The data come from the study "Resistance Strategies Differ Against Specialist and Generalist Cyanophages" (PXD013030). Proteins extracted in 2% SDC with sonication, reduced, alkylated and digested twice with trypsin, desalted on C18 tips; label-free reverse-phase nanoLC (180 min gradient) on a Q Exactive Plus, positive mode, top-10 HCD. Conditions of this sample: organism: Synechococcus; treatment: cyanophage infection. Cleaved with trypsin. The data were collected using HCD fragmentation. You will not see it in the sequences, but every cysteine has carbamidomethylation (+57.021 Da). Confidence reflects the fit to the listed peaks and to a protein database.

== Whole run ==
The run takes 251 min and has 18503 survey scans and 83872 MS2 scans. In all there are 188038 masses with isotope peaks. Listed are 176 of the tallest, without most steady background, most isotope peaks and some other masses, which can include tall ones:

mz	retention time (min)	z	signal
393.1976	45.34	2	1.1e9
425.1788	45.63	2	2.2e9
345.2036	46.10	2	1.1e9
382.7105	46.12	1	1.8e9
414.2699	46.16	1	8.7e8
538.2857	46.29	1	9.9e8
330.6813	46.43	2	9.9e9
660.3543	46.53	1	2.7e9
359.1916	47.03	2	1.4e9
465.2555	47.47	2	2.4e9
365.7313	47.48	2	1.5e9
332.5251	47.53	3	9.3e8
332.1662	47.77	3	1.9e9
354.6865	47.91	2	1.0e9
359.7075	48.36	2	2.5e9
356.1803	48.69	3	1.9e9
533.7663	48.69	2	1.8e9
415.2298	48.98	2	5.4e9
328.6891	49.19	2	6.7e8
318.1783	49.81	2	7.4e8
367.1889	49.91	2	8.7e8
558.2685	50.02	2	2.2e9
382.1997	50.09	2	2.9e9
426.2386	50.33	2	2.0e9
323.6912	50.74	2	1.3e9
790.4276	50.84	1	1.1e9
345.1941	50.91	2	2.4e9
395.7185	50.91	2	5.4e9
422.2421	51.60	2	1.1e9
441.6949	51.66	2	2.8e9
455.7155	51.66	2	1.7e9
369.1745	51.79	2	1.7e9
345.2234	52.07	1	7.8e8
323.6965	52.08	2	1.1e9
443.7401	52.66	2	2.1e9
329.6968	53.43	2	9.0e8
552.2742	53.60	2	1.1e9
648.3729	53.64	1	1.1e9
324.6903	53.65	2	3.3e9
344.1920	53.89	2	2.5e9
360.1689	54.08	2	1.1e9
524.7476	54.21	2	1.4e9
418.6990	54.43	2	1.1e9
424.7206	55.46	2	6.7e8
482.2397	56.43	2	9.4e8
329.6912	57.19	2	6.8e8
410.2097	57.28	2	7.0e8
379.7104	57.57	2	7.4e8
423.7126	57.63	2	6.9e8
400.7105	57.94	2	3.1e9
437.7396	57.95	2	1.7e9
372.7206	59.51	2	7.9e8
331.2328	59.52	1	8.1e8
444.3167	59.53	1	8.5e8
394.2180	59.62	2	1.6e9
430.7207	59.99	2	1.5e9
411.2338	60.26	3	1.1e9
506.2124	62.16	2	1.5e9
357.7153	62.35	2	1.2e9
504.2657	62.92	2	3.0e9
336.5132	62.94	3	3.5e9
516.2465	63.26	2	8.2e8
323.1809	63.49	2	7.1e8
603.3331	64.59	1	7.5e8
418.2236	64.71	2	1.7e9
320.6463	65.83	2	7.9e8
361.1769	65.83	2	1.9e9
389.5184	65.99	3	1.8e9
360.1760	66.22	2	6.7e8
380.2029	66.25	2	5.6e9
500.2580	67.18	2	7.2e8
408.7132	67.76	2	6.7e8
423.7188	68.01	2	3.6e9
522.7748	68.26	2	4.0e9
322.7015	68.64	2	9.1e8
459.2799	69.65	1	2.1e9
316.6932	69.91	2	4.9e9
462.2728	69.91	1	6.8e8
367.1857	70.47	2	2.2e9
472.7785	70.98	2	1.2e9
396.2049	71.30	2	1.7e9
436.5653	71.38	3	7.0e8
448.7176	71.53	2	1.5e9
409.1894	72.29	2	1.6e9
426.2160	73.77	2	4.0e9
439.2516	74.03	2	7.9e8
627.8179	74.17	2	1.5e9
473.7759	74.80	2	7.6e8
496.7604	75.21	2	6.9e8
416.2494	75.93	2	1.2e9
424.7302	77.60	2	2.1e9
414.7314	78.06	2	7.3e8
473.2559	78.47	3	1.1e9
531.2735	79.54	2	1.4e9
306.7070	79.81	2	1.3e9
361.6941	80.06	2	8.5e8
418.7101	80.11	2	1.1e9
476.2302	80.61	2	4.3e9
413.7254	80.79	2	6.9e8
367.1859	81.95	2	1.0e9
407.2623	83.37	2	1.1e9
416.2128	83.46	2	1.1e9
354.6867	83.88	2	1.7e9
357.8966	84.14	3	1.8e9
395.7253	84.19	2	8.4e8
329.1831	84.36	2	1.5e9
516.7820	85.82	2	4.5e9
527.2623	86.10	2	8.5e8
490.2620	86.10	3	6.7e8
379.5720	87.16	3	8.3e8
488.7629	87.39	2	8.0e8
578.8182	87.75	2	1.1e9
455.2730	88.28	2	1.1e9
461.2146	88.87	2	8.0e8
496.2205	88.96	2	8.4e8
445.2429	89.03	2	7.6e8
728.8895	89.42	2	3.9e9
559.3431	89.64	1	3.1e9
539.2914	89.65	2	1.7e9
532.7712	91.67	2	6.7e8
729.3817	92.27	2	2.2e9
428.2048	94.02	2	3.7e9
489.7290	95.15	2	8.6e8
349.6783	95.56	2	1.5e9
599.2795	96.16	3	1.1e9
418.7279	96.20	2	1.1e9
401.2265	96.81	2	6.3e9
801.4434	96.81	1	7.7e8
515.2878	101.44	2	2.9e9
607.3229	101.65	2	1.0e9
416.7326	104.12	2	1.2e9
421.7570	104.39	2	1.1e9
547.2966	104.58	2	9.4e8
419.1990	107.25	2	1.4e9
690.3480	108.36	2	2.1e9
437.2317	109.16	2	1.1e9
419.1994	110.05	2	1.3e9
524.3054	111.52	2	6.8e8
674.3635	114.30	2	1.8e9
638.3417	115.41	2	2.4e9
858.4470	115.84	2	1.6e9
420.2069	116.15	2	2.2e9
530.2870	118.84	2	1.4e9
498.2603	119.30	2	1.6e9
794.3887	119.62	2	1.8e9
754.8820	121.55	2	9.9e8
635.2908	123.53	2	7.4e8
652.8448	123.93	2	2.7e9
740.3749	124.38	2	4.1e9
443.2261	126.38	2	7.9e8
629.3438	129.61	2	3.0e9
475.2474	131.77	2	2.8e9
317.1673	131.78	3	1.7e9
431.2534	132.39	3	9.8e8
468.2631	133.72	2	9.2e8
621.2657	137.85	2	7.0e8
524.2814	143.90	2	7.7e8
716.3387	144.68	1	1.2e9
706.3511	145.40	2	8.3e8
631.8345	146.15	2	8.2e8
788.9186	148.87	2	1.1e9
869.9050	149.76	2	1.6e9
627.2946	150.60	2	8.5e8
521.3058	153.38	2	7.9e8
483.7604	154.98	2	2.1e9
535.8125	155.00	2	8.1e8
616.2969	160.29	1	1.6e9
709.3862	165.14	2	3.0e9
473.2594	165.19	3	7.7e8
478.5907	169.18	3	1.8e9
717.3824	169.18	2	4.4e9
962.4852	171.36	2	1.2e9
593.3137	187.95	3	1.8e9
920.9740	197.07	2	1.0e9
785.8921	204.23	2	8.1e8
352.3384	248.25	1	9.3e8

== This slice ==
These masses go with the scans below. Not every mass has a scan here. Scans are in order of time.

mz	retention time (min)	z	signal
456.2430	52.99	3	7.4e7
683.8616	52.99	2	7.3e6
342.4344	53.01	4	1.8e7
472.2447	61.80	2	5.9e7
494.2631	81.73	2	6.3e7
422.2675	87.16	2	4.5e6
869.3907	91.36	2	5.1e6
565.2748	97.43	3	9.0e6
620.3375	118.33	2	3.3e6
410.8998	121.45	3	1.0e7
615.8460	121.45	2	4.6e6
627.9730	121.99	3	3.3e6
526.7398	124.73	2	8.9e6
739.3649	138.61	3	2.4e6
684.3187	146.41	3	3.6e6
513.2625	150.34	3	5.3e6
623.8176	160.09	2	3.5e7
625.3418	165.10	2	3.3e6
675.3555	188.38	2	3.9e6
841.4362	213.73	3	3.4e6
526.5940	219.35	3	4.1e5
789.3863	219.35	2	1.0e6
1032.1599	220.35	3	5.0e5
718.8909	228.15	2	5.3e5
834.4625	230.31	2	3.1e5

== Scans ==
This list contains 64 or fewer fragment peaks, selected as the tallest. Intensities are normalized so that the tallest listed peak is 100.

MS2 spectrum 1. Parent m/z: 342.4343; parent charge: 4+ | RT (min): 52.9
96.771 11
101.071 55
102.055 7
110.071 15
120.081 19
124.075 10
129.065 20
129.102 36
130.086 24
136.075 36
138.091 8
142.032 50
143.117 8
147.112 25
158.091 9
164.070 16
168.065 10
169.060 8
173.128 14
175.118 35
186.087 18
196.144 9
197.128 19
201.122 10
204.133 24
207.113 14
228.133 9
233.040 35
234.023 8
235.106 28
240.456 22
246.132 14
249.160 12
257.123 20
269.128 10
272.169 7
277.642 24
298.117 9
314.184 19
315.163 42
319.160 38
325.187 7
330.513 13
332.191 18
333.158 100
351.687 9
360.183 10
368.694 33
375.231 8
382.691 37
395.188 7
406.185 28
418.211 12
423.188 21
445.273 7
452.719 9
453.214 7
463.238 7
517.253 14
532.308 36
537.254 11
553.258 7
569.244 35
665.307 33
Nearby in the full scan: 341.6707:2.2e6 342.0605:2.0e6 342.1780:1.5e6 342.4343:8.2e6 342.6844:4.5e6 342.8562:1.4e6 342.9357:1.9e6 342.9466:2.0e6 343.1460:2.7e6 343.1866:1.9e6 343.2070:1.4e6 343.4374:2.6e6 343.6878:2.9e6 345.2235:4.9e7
Assignments: 147.112 = y1, 204.133 = y2, 332.191 = y3, 445.273 = y4, 532.308 = y5, 537.254 = b5, 269.128 = b5^2+, 665.307 = b6, 333.158 = b6^2+, 382.691 = b7^2+, 418.211 = b8^2+, 129.102 = y1-H2O, 130.086 = y1-NH3, 315.163 = y3-NH3, 452.719 = b9-H2O^2+, 453.214 = b9-NH3^2+, 101.071 = imm Q, 102.055 = imm E, 110.071 = imm H
Top candidate: GRHEGQVASLQGK - 0.99

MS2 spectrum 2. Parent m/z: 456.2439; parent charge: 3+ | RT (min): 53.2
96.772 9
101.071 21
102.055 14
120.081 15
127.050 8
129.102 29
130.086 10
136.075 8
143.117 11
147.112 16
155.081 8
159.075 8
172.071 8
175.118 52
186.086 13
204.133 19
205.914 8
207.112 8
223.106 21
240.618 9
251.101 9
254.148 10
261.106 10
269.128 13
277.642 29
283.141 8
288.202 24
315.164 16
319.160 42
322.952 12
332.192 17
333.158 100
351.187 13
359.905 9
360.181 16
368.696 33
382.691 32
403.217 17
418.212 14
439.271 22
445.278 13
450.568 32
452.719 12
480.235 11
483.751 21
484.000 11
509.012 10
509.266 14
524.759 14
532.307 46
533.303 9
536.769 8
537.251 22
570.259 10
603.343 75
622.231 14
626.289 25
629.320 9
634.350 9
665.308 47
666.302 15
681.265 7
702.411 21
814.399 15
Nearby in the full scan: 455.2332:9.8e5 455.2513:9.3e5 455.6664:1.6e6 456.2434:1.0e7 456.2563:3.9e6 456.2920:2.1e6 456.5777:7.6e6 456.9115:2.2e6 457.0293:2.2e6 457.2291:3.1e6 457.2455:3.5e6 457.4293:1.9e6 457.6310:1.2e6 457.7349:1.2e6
The same neutral mass as scan 1, at another charge and at about the same time. Shared peaks include that scan's b6^2+, b7^2+, b8^2+, y1, y2, y3, y4 and y5.
Assignments: 147.112 = y1, 204.133 = y2, 332.192 = y3, 445.278 = y4, 532.307 = y5, 603.343 = y6, 702.411 = y7, 351.187 = b3, 240.618 = b4^2+, 537.251 = b5, 269.128 = b5^2+, 665.308 = b6, 333.158 = b6^2+, 382.691 = b7^2+, 418.212 = b8^2+, 129.102 = y1-H2O, 130.086 = y1-NH3, 315.164 = y3-NH3, 452.719 = b9-H2O^2+, 509.266 = b10-H2O^2+, 450.568 = p-NH3^3+, 159.075 = int. AS, 186.086 = int. GQ, 101.071 = imm Q, 102.055 = imm E
Top candidate: GRHEGQVASLQGK - 0.99

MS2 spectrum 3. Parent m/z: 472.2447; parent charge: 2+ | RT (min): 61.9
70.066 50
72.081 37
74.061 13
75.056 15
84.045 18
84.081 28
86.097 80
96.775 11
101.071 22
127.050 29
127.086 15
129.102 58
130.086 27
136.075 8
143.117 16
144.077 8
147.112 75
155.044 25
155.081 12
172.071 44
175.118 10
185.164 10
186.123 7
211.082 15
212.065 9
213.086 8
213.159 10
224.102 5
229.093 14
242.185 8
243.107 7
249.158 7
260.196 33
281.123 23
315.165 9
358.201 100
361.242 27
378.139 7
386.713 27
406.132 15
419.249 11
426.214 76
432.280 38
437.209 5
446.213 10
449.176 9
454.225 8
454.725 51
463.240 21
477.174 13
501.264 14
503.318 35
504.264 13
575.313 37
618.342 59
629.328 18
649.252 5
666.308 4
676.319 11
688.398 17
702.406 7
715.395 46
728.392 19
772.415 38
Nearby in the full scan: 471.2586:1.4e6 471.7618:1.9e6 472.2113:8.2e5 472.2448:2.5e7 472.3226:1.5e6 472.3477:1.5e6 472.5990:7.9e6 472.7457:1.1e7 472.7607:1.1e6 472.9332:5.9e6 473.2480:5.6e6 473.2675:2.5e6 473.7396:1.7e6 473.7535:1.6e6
Assignments: 147.112 = y1, 260.196 = y2, 361.242 = y3, 432.280 = y4, 503.318 = y5, 618.342 = y6, 715.395 = y7, 358.201 = y7^2+, 772.415 = y8, 386.713 = y8^2+, 172.071 = b2, 229.093 = b3, 129.102 = y1-H2O, 130.086 = y1-NH3, 242.185 = y2-H2O, 155.044 = b2-NH3, 211.082 = b3-H2O, 212.065 = b3-NH3, 144.077 = a2, 463.240 = p-H2O^2+, 127.086 = int. GP-CO, 155.081 = int. GP, 213.086 = int. PD, 70.066 = imm P, 74.061 = imm T, 84.081 = imm K-NH3, 86.097 = imm L/I
Top candidate: GNGPDAATIK - 0.99

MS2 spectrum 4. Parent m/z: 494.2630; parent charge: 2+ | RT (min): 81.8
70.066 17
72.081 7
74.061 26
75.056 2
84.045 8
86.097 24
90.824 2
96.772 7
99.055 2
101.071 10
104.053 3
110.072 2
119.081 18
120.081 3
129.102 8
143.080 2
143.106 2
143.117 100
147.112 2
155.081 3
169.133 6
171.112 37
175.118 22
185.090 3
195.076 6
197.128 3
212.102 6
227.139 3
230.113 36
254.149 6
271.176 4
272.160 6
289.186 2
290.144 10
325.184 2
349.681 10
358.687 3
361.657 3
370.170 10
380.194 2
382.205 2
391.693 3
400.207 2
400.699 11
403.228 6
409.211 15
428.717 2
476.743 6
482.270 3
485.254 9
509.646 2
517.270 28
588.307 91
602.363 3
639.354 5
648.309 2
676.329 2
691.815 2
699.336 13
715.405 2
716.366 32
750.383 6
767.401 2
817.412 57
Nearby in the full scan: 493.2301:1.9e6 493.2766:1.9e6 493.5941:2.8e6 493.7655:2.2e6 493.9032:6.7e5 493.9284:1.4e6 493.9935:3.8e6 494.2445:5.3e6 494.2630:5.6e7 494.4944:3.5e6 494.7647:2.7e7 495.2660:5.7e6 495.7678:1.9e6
Assignments: 175.118 = y1, 290.144 = y2, 403.228 = y3, 517.270 = y4, 588.307 = y5, 716.366 = y6, 358.687 = y6^2+, 817.412 = y7, 409.211 = y7^2+, 171.112 = b2, 272.160 = b3, 699.336 = y6-NH3, 349.681 = y6-H2O^2+, 400.207 = y7-H2O^2+, 400.699 = y7-NH3^2+, 254.149 = b3-H2O, 382.205 = b4-H2O, 143.117 = a2, 485.254 = p-H2O^2+, 212.102 = int. TQ-H2O, 230.113 = int. TQ, 74.061 = imm T, 84.045 = imm Q-NH3, 86.097 = imm L/I, 101.071 = imm Q
Top candidate: GITQANLDR - 0.99

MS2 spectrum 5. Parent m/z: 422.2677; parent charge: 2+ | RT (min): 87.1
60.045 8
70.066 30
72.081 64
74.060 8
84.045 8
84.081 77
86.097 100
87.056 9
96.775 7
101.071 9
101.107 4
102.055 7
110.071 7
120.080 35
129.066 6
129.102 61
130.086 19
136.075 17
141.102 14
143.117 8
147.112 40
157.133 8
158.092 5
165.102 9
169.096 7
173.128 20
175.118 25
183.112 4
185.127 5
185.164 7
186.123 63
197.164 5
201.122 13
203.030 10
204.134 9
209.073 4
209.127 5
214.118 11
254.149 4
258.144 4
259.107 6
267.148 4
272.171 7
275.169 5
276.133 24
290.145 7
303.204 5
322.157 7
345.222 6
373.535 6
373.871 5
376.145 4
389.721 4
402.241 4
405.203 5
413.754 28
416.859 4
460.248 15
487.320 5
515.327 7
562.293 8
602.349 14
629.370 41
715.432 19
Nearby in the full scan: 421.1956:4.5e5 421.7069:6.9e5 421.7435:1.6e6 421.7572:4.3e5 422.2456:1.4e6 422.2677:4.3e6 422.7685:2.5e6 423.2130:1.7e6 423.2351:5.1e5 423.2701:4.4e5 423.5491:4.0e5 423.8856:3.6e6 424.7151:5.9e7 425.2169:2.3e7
Assignments: 147.112 = y1, 303.204 = y3, 487.320 = y5, 602.349 = y6, 715.432 = y7, 129.102 = y1-H2O, 130.086 = y1-NH3, 101.107 = a1, 413.754 = p-NH3^2+, 72.081 = imm V, 84.081 = imm K-NH3, 86.097 = imm L/I
Top candidate: KLDLAGVK - 0.99

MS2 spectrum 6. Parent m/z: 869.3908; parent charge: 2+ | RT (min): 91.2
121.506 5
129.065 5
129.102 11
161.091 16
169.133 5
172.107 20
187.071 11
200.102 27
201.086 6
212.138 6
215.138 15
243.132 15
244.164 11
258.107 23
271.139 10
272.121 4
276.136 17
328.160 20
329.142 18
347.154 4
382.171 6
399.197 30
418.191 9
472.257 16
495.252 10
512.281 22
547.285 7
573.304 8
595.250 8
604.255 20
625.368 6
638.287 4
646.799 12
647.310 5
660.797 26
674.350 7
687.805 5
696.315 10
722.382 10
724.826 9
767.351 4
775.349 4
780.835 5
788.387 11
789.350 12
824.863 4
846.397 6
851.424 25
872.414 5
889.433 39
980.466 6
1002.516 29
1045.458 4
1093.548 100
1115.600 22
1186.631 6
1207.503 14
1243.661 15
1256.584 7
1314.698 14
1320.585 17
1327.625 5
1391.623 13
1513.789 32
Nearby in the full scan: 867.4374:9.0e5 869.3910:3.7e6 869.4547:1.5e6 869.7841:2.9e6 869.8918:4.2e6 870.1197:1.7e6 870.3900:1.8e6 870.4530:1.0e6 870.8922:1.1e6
Assignments: 161.091 = y2, 347.154 = y4, 418.191 = y5, 276.136 = b2, 472.257 = b4, 573.304 = b5, 674.350 = b6, 846.397 = b8, 1207.503 = b11, 604.255 = b11^2+, 1320.585 = b12, 660.797 = b12^2+, 1391.623 = b13, 696.315 = b13^2+, 724.826 = b14^2+, 789.350 = b15^2+, 824.863 = b16^2+, 272.121 = y3-H2O, 329.142 = y4-H2O, 212.138 = b2-CH4SO, 595.250 = b11-H2O^2+, 1256.584 = b12-CH4SO, 1327.625 = b13-CH4SO, 687.805 = b13-NH3^2+, 780.835 = b15-NH3^2+, 258.107 = int. AGE
Top candidate: KM(+15.99)PVTTGDCSNIAGEAA - 0.98

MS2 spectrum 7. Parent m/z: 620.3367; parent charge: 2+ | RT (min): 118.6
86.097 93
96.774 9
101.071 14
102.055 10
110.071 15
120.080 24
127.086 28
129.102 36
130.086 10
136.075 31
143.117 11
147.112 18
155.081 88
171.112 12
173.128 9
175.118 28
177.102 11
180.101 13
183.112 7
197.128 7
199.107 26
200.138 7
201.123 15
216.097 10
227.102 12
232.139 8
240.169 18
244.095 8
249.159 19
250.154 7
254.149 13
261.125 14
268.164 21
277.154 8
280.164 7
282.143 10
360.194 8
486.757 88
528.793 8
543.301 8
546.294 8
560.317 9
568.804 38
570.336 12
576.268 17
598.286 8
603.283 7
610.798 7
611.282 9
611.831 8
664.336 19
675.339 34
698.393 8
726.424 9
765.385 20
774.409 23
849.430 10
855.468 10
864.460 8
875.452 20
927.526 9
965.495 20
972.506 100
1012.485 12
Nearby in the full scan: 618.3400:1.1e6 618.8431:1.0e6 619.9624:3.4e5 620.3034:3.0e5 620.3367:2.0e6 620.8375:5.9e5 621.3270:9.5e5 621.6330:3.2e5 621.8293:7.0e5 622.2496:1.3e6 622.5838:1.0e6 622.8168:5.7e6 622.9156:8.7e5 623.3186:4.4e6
Assignments: 175.118 = y1, 232.139 = y2, 576.268 = y5, 675.339 = y6, 774.409 = y7, 875.452 = y8, 972.506 = y9, 486.757 = y9^2+, 543.301 = y10^2+, 155.081 = b2, 268.164 = b3, 250.154 = b3-H2O, 127.086 = a2, 240.169 = a3, 171.112 = int. PT-CO, 173.128 = int. TV-CO, 183.112 = int. TV-H2O, 199.107 = int. PT, 201.123 = int. TV, 216.097 = int. QS, 86.097 = imm L/I, 101.071 = imm Q, 102.055 = imm E
Top candidate: GPLPTVVEQSGR - 0.99

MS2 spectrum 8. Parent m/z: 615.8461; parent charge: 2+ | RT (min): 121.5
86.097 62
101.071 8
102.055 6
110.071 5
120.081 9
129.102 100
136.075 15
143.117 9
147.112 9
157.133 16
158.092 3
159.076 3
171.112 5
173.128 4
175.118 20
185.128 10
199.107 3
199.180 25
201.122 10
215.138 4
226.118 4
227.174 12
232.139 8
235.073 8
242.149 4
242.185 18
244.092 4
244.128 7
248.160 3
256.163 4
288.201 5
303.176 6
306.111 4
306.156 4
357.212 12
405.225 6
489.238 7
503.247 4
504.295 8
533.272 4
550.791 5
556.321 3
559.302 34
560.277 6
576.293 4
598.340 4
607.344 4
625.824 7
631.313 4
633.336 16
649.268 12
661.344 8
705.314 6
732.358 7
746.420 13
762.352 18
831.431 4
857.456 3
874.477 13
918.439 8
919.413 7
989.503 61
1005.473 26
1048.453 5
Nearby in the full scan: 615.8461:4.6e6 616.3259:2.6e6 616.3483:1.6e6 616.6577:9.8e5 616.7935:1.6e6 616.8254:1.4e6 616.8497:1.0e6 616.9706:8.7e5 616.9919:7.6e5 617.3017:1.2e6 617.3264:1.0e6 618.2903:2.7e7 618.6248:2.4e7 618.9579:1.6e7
Assignments: 175.118 = y1, 306.156 = y2, 405.225 = y3, 504.295 = y4, 633.336 = y5, 746.420 = y6, 874.477 = y7, 989.503 = y8, 559.302 = y9^2+, 242.185 = b2, 357.212 = b3, 158.092 = y1-NH3, 857.456 = y7-NH3, 550.791 = y9-NH3^2+, 86.097 = imm L/I, 101.071 = imm Q, 102.055 = imm E
Top candidate: LKDQLEVVMR - 0.99

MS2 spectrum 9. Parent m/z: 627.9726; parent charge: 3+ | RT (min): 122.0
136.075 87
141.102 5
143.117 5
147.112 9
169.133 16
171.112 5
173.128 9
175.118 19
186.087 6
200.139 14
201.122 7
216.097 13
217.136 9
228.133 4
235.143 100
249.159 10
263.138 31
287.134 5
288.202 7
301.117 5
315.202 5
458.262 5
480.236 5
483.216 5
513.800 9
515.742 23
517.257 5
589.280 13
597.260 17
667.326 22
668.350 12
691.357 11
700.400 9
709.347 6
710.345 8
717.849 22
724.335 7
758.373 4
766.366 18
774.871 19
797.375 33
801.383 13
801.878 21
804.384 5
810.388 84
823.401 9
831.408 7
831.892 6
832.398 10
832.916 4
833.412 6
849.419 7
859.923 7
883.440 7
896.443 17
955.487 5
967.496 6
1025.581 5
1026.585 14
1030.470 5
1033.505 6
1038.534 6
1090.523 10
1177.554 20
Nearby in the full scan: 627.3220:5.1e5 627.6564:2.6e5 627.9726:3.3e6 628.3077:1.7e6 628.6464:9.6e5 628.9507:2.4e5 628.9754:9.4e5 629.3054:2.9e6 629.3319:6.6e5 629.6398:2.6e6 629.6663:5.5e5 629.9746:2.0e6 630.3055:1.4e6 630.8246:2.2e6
Assignments: 175.118 = y1, 597.260 = y5, 710.345 = y6, 797.375 = y7, 896.443 = y8, 1033.505 = y9, 517.257 = y9^2+, 1090.523 = y10, 1177.554 = y11, 589.280 = y11^2+, 667.326 = y13^2+, 717.849 = y14^2+, 774.871 = y15^2+, 810.388 = y16^2+, 859.923 = y17^2+, 263.138 = b2, 801.383 = y16-H2O^2+, 801.878 = y16-NH3^2+, 235.143 = a2, 143.117 = int. VA-CO, 171.112 = int. VA, 173.128 = int. SL-CO, 186.087 = int. AN, 201.122 = int. SL, 216.097 = int. NT, 287.134 = int. ANT, 136.075 = imm Y
Top candidate: YVANTGVSGHVSLGSYDR - 0.99

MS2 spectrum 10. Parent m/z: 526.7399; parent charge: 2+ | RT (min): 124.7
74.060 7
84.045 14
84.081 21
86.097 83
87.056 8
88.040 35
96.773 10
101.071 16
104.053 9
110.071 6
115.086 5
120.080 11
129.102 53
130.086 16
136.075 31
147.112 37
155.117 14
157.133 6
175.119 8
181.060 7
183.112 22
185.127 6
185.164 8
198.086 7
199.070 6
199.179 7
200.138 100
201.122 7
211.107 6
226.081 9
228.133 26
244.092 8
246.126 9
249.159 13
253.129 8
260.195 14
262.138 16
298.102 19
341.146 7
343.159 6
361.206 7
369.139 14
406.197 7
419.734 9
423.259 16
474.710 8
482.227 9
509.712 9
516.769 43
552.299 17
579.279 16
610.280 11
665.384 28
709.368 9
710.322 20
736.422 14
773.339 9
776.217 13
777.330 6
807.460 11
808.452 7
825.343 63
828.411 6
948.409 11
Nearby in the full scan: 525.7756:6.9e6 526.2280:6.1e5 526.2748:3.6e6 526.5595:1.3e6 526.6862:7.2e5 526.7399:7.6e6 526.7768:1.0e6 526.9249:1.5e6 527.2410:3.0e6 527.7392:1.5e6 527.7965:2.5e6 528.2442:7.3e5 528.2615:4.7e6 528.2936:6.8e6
Assignments: 147.112 = y1, 262.138 = y2, 361.206 = y3, 579.279 = y5, 710.322 = y6, 825.343 = y7, 228.133 = b2, 343.159 = b3, 129.102 = y1-H2O, 130.086 = y1-NH3, 211.107 = b2-NH3, 87.056 = a1, 200.138 = a2, 84.081 = imm K-NH3, 86.097 = imm L/I, 88.040 = imm D, 104.053 = imm M
Top candidate: NLDMSMVDK - 0.99

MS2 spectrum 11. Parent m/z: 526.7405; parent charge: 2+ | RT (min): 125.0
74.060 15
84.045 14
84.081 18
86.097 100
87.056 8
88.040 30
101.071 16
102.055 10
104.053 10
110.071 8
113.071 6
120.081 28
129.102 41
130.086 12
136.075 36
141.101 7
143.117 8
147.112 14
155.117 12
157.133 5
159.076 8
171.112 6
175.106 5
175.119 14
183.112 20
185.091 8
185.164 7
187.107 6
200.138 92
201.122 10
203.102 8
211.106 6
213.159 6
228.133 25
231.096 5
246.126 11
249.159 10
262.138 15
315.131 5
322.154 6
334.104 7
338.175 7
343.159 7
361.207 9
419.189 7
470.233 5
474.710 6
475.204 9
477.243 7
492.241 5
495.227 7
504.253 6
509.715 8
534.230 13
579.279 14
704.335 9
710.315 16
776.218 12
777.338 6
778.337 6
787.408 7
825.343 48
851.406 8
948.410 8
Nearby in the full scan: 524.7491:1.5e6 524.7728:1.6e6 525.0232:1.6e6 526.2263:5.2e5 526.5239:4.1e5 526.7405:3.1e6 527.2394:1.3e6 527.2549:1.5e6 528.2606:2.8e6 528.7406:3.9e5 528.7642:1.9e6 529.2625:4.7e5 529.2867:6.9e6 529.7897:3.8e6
Same precursor as scan 10 and at about the same time. Recurring here: that scan's b2, b3, y1, y2, y3, y5, y6 and y7.
Assignments: 147.112 = y1, 262.138 = y2, 361.207 = y3, 492.241 = y4, 579.279 = y5, 710.315 = y6, 825.343 = y7, 228.133 = b2, 343.159 = b3, 129.102 = y1-H2O, 130.086 = y1-NH3, 211.106 = b2-NH3, 87.056 = a1, 200.138 = a2, 334.104 = int. DMS, 84.081 = imm K-NH3, 86.097 = imm L/I, 88.040 = imm D, 104.053 = imm M
Top candidate: NLDMSMVDK - 0.99

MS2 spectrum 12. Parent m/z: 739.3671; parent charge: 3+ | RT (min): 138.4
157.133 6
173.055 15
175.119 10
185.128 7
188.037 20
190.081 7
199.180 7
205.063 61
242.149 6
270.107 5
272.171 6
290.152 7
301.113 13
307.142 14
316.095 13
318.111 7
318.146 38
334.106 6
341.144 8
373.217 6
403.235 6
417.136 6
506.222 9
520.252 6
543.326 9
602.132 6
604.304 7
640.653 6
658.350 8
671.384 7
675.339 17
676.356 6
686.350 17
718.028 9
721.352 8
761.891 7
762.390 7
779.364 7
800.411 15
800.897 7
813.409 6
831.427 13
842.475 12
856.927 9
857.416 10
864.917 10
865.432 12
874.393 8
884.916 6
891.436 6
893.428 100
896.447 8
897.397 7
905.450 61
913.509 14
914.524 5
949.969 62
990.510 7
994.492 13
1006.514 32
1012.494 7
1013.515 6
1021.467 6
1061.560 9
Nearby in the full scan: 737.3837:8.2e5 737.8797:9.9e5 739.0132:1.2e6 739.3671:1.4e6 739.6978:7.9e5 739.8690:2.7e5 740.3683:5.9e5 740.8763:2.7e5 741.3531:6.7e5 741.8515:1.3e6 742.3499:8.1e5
Assignments: 307.142 = y2, 520.252 = y4, 686.350 = y11^2+, 864.917 = y14^2+, 893.428 = y15^2+, 949.969 = y16^2+, 1006.514 = y17^2+, 205.063 = b2, 318.146 = b3, 884.916 = y15-NH3^2+, 290.152 = a3, 718.028 = p-CH4SO^3+, 301.113 = int. GEN, 341.144 = int. PQD
Top candidate: GM(+15.99)IIGENNRPQDLEINVCK - 0.99

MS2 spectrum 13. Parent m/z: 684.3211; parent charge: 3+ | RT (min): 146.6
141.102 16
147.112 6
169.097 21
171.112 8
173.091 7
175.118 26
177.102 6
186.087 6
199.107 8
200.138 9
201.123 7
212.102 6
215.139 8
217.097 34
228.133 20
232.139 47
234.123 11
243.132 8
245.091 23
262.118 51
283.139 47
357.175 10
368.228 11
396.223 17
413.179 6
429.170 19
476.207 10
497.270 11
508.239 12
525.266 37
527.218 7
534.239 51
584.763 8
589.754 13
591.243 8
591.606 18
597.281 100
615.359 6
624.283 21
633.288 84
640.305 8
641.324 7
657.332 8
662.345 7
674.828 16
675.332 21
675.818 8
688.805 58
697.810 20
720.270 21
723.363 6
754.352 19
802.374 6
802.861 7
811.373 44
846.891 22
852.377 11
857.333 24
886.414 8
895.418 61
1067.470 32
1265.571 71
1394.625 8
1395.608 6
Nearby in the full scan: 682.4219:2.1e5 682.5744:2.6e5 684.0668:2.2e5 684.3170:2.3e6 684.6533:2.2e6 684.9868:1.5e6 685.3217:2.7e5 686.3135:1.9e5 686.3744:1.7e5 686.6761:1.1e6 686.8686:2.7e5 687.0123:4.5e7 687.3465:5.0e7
Assignments: 175.118 = y1, 232.139 = y2, 476.207 = y4, 720.270 = y6, 857.333 = y7, 429.170 = y7^2+, 1067.470 = y9, 534.239 = y9^2+, 584.763 = y10^2+, 1265.571 = y11, 633.288 = y11^2+, 697.810 = y12^2+, 754.352 = y13^2+, 811.373 = y14^2+, 846.891 = y15^2+, 895.418 = y16^2+, 597.281 = y16^3+, 262.118 = b2, 657.332 = b6, 624.283 = y11-H2O^2+, 688.805 = y12-H2O^2+, 802.374 = y14-H2O^2+, 802.861 = y14-NH3^2+, 886.414 = y16-H2O^2+, 245.091 = b2-NH3, 413.179 = b4-NH3, 527.218 = b5-NH3, 640.305 = b6-NH3, 234.123 = a2, 141.102 = int. PA-CO, 169.097 = int. PA, 171.112 = int. PT-CO, 186.087 = int. AN, 199.107 = int. PT, 200.138 = int. NL-CO, 212.102 = int. NP, 215.139 = int. LE-CO, 228.133 = int. NL, 243.132 = int. LE, 283.139 = int. NPA, 357.175 = int. NLE, 396.223 = int. PANL, 525.266 = int. PANLE
Top candidate: FNPANLEPTPLHEDEDGR - 0.99

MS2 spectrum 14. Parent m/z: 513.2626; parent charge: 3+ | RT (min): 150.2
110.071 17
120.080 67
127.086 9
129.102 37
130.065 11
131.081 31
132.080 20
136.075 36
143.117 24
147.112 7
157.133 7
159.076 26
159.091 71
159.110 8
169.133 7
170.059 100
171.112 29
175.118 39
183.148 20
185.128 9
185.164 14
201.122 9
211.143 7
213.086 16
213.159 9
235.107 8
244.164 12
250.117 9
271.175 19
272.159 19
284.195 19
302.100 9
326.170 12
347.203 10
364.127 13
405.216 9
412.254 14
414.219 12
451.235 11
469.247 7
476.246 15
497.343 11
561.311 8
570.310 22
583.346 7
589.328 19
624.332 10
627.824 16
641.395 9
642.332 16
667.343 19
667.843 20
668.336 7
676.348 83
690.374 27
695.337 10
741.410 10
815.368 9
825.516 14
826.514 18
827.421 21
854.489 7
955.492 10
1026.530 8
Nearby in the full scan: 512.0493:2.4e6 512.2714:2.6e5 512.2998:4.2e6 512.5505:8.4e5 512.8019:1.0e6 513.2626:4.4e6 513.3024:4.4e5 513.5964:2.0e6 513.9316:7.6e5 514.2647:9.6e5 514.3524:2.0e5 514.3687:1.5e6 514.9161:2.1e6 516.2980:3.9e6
Assignments: 175.118 = y1, 347.203 = y3, 476.246 = y4, 589.328 = y5, 690.374 = y6, 414.219 = y7^2+, 955.492 = y8, 1026.530 = y9, 570.310 = y10^2+, 627.824 = y11^2+, 676.348 = y12^2+, 451.235 = y12^3+, 405.216 = y7-H2O^2+, 469.247 = y8-H2O^2+, 561.311 = y10-H2O^2+, 667.343 = y12-H2O^2+, 667.843 = y12-NH3^2+, 326.170 = int. PDL, 110.071 = imm H, 159.091 = imm W
Top candidate: WPDLAQHTLEATR - 0.99

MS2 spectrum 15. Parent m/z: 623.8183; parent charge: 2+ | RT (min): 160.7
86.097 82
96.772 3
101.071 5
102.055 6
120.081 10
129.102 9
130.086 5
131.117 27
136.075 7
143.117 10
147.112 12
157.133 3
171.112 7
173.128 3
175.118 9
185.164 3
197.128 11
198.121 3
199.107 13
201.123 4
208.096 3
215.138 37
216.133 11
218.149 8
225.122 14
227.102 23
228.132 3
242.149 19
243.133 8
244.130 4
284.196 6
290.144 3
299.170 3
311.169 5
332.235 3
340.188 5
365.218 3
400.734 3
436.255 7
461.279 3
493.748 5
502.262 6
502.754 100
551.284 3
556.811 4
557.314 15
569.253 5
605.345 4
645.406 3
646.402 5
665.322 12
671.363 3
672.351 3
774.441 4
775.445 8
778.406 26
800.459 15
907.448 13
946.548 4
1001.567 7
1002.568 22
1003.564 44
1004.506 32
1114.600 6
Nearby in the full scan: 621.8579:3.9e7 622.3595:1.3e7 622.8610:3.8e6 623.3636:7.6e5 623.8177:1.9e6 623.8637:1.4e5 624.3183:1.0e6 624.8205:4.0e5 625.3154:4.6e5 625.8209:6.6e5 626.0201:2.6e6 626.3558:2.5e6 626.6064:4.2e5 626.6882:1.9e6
Assignments: 147.112 = y1, 218.149 = y2, 365.218 = y3, 436.255 = y4, 551.284 = y5, 665.322 = y6, 778.406 = y7, 907.448 = y8, 1004.506 = y9, 502.754 = y9^2+, 243.133 = b2, 340.188 = b3, 129.102 = y1-H2O, 130.086 = y1-NH3, 201.123 = y2-NH3, 493.748 = y9-H2O^2+, 225.122 = b2-H2O, 102.055 = a1, 215.138 = a2, 199.107 = int. PE-CO, 227.102 = int. PE, 228.132 = int. LN, 569.253 = int. PELND, 86.097 = imm L/I, 120.081 = imm F
Top candidate: ELPELNDAFAK - 0.99

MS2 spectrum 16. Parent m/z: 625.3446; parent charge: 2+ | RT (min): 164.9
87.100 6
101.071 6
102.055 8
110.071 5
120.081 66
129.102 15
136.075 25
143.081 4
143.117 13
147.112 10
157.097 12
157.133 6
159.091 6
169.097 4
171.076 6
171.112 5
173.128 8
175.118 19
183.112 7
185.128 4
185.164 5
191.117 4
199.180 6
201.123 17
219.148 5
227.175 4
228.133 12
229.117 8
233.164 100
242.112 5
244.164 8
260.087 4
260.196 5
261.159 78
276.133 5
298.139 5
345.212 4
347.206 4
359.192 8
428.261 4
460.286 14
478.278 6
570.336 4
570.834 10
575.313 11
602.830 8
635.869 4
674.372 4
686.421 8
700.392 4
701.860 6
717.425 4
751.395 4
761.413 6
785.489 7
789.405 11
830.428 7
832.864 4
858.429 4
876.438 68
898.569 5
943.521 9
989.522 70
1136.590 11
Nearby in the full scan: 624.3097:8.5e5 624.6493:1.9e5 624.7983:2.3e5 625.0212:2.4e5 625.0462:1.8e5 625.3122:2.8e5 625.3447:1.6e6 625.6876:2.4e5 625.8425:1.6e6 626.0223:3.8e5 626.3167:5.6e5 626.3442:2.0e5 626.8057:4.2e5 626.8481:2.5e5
Assignments: 175.118 = y1, 460.286 = y4, 575.313 = y5, 761.413 = y7, 876.438 = y8, 989.522 = y9, 1136.590 = y10, 261.159 = b2, 858.429 = y8-H2O, 233.164 = a2, 201.123 = int. IS(+27.99)-CO, 229.117 = int. IS(+27.99), 120.081 = imm F
Top candidate: IFIS(+27.99)SVDSVVR - 0.50; IFISS(+27.99)VDSVVR - 0.40
The peaks do not settle the modification site.

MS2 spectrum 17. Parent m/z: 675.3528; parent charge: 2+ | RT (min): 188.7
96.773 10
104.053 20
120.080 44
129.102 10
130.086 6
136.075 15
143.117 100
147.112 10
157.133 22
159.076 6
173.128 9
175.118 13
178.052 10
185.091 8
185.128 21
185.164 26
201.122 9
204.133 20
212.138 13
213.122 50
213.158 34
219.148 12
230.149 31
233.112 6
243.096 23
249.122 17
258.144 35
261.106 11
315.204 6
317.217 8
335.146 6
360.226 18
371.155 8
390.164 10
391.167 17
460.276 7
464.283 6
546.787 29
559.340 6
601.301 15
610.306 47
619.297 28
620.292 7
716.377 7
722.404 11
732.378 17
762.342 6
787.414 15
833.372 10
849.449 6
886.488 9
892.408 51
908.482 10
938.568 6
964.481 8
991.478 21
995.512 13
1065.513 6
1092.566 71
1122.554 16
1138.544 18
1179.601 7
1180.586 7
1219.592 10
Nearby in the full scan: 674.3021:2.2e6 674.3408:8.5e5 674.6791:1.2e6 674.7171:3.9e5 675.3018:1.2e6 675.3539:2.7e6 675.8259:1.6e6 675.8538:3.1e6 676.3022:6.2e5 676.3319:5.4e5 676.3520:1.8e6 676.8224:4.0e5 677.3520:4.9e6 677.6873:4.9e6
Assignments: no assignments
Top candidate: no peptide assigned

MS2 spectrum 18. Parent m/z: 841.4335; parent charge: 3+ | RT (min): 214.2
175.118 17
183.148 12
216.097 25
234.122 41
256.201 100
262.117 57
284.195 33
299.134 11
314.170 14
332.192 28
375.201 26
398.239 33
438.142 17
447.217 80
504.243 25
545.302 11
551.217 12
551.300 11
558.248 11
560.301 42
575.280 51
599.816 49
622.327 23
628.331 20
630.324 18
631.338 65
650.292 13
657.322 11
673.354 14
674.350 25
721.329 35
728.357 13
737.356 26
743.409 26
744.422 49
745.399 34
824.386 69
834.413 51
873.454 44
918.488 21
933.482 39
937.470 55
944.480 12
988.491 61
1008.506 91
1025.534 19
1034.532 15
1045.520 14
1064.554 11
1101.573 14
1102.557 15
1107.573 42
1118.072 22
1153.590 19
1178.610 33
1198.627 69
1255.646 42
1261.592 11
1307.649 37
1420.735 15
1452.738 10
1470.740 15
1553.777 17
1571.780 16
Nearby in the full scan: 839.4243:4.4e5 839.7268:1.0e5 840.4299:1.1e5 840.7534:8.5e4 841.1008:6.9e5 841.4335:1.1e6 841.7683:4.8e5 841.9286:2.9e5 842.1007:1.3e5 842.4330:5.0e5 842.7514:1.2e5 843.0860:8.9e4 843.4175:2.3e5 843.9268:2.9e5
Assignments: no assignments
Top candidate: unassigned

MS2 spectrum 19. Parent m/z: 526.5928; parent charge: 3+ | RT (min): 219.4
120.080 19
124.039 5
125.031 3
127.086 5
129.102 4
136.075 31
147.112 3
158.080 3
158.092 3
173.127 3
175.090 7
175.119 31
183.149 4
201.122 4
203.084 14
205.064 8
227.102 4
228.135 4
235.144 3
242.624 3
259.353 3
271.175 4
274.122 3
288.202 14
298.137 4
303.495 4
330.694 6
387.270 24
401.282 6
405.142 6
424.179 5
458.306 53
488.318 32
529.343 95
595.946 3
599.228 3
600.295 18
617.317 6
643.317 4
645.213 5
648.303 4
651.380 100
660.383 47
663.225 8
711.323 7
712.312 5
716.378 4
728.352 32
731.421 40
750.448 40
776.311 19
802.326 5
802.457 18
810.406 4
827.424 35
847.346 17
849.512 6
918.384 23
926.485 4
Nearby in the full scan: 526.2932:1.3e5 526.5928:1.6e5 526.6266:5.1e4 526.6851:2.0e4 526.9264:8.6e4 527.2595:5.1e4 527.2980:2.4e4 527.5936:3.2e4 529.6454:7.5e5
Assignments: 175.119 = y1, 288.202 = y2, 387.270 = y3, 458.306 = y4, 529.343 = y5, 660.383 = y6, 330.694 = y6^2+, 731.421 = y7, 802.457 = y8, 205.064 = b2, 405.142 = b4, 663.225 = b6, 776.311 = b7, 847.346 = b8, 918.384 = b9, 158.092 = y1-NH3, 271.175 = y2-NH3, 599.228 = b6-CH4SO, 645.213 = b6-H2O, 712.312 = b7-CH4SO, 175.090 = int. AM-CO, 203.084 = int. AM, 274.122 = int. AAM
Top candidate: GM(+15.99)EAEELAAMAAVLR - 0.99
Likely also present: KNELDQVVYSLLR, charge 3, m/z 526.29; its peaks: 401.282 = y3, 488.318 = y4, 600.295 = b5, 651.380 = y5, 728.352 = b6, 750.448 = y6, 827.424 = b7, 849.512 = y7, 926.485 = b8

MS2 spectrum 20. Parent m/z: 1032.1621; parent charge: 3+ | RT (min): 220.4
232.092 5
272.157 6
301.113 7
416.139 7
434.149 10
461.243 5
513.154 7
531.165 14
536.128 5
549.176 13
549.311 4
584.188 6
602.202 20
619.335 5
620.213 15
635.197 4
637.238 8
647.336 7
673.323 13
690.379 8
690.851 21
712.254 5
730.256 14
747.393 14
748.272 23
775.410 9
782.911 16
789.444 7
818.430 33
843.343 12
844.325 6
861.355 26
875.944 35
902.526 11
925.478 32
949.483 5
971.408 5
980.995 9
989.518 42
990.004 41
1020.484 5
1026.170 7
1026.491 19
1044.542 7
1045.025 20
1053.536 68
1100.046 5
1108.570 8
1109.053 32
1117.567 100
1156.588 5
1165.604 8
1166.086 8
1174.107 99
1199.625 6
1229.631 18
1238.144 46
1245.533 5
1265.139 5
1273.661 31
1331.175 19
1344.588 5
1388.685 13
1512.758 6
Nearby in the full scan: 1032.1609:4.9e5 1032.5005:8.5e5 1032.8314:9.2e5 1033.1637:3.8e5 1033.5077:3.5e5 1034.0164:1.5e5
Assignments: 549.311 = y4, 775.410 = y6, 647.336 = y10^2+, 690.851 = y11^2+, 747.393 = y12^2+, 782.911 = y13^2+, 818.430 = y14^2+, 875.944 = y15^2+, 925.478 = y16^2+, 1053.536 = y18^2+, 1117.567 = y19^2+, 1174.107 = y20^2+, 1238.144 = y21^2+, 1273.661 = y22^2+, 1331.175 = y23^2+, 1388.685 = y24^2+, 232.092 = b3, 434.149 = b5, 549.176 = b6, 620.213 = b7, 748.272 = b8, 861.355 = b9, 1245.533 = b12, 1344.588 = b13, 980.995 = y17-NH3^2+, 1045.025 = y18-NH3^2+, 1108.570 = y19-H2O^2+, 1109.053 = y19-NH3^2+, 1165.604 = y20-NH3^2+, 1229.631 = y21-NH3^2+, 1265.139 = y22-NH3^2+, 301.113 = b4-H2O, 416.139 = b5-H2O, 531.165 = b6-H2O, 602.202 = b7-H2O, 730.256 = b8-H2O, 843.343 = b9-H2O, 844.325 = b9-NH3, 971.408 = b10-H2O, 1026.491 = p-NH3^3+
Top candidate: SGSSDDAQLQQQVDAALSSQFRPEFLNR - 0.99

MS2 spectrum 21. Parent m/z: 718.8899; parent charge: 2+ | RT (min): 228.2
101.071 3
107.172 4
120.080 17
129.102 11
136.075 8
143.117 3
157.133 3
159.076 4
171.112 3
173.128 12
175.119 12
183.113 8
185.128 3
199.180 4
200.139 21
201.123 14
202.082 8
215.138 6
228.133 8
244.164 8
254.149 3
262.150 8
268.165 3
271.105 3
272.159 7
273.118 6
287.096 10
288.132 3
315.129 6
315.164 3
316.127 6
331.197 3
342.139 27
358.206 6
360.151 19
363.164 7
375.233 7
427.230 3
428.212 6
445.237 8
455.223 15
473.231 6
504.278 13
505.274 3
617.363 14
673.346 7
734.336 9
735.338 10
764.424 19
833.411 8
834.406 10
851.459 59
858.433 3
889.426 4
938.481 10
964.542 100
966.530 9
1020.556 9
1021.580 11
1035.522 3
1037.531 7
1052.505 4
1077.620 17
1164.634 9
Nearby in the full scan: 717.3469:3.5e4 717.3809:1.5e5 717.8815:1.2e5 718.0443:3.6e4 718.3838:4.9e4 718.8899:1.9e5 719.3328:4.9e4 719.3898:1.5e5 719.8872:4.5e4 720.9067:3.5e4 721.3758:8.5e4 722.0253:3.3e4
Assignments: 175.119 = y1, 262.150 = y2, 375.233 = y3, 504.278 = y4, 617.363 = y5, 764.424 = y6, 851.459 = y7, 964.542 = y8, 1077.620 = y9, 1164.634 = y10, 159.076 = b2, 273.118 = b3, 360.151 = b4, 473.231 = b5, 673.346 = b7, 358.206 = y3-NH3, 342.139 = b4-H2O, 455.223 = b5-H2O, 445.237 = a5, 173.128 = int. SI-CO, 183.113 = int. SI-H2O, 201.123 = int. SI, 202.082 = int. SN, 315.164 = int. NSI, 120.080 = imm F
Top candidate: ASNSILSFLELSR - 0.99

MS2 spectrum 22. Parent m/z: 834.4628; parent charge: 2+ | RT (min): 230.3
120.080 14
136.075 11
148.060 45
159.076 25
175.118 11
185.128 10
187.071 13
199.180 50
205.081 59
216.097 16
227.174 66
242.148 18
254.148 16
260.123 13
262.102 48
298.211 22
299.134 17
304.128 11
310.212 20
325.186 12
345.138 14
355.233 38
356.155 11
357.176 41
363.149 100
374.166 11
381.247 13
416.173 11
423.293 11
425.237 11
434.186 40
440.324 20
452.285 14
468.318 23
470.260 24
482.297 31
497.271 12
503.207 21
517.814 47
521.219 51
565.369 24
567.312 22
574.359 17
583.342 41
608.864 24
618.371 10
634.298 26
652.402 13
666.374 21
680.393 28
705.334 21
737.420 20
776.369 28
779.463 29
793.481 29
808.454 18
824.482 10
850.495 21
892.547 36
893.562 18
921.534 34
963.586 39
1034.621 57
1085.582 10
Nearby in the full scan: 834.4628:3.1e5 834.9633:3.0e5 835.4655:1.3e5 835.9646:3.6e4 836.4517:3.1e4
Assignments: 148.060 = y1, 205.081 = y2, 262.102 = y3, 363.149 = y4, 434.186 = y5, 521.219 = y6, 634.298 = y7, 705.334 = y8, 776.369 = y9, 1085.582 = y12, 227.174 = b2, 298.211 = b3, 355.233 = b4, 468.318 = b5, 583.342 = b6, 680.393 = b7, 793.481 = b8, 892.547 = b9, 963.586 = b10, 1034.621 = b11, 187.071 = y2-H2O, 345.138 = y4-H2O, 416.173 = y5-H2O, 503.207 = y6-H2O, 199.180 = a2, 440.324 = a5, 652.402 = a7, 159.076 = int. SA, 185.128 = int. LA, 216.097 = int. TGG, 242.148 = int. LAG, 260.123 = int. SAT, 310.212 = int. PLV, 357.176 = int. AGLD, 381.247 = int. PLVA, 425.237 = int. DPLV, 452.285 = int. PLVAA, 565.369 = int. PLVAAL
Top candidate: LLAGLDPLVAALSATGGE - 0.99

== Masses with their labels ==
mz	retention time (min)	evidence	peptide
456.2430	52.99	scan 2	GRHEGQVASLQGK
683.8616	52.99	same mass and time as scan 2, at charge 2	GRHEGQVASLQGK
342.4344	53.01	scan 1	GRHEGQVASLQGK
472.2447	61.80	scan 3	GNGPDAATIK
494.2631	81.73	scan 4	GITQANLDR
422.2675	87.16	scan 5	KLDLAGVK
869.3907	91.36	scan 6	KM(+15.99)PVTTGDCSNIAGEAA
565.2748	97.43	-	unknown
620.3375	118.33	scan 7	GPLPTVVEQSGR
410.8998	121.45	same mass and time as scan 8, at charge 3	LKDQLEVVMR
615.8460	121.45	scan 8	LKDQLEVVMR
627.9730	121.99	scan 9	YVANTGVSGHVSLGSYDR
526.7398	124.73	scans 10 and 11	NLDMSMVDK
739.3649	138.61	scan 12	GM(+15.99)IIGENNRPQDLEINVCK
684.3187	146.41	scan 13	FNPANLEPTPLHEDEDGR
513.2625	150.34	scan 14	WPDLAQHTLEATR
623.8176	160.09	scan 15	ELPELNDAFAK
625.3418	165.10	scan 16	IFIS(+27.99)SVDSVVR (site uncertain)
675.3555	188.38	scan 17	unknown
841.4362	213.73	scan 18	unknown
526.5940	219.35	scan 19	GM(+15.99)EAEELAAMAAVLR
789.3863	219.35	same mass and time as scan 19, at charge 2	GM(+15.99)EAEELAAMAAVLR
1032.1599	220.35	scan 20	SGSSDDAQLQQQVDAALSSQFRPEFLNR
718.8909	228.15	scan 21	ASNSILSFLELSR
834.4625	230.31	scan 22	LLAGLDPLVAALSATGGE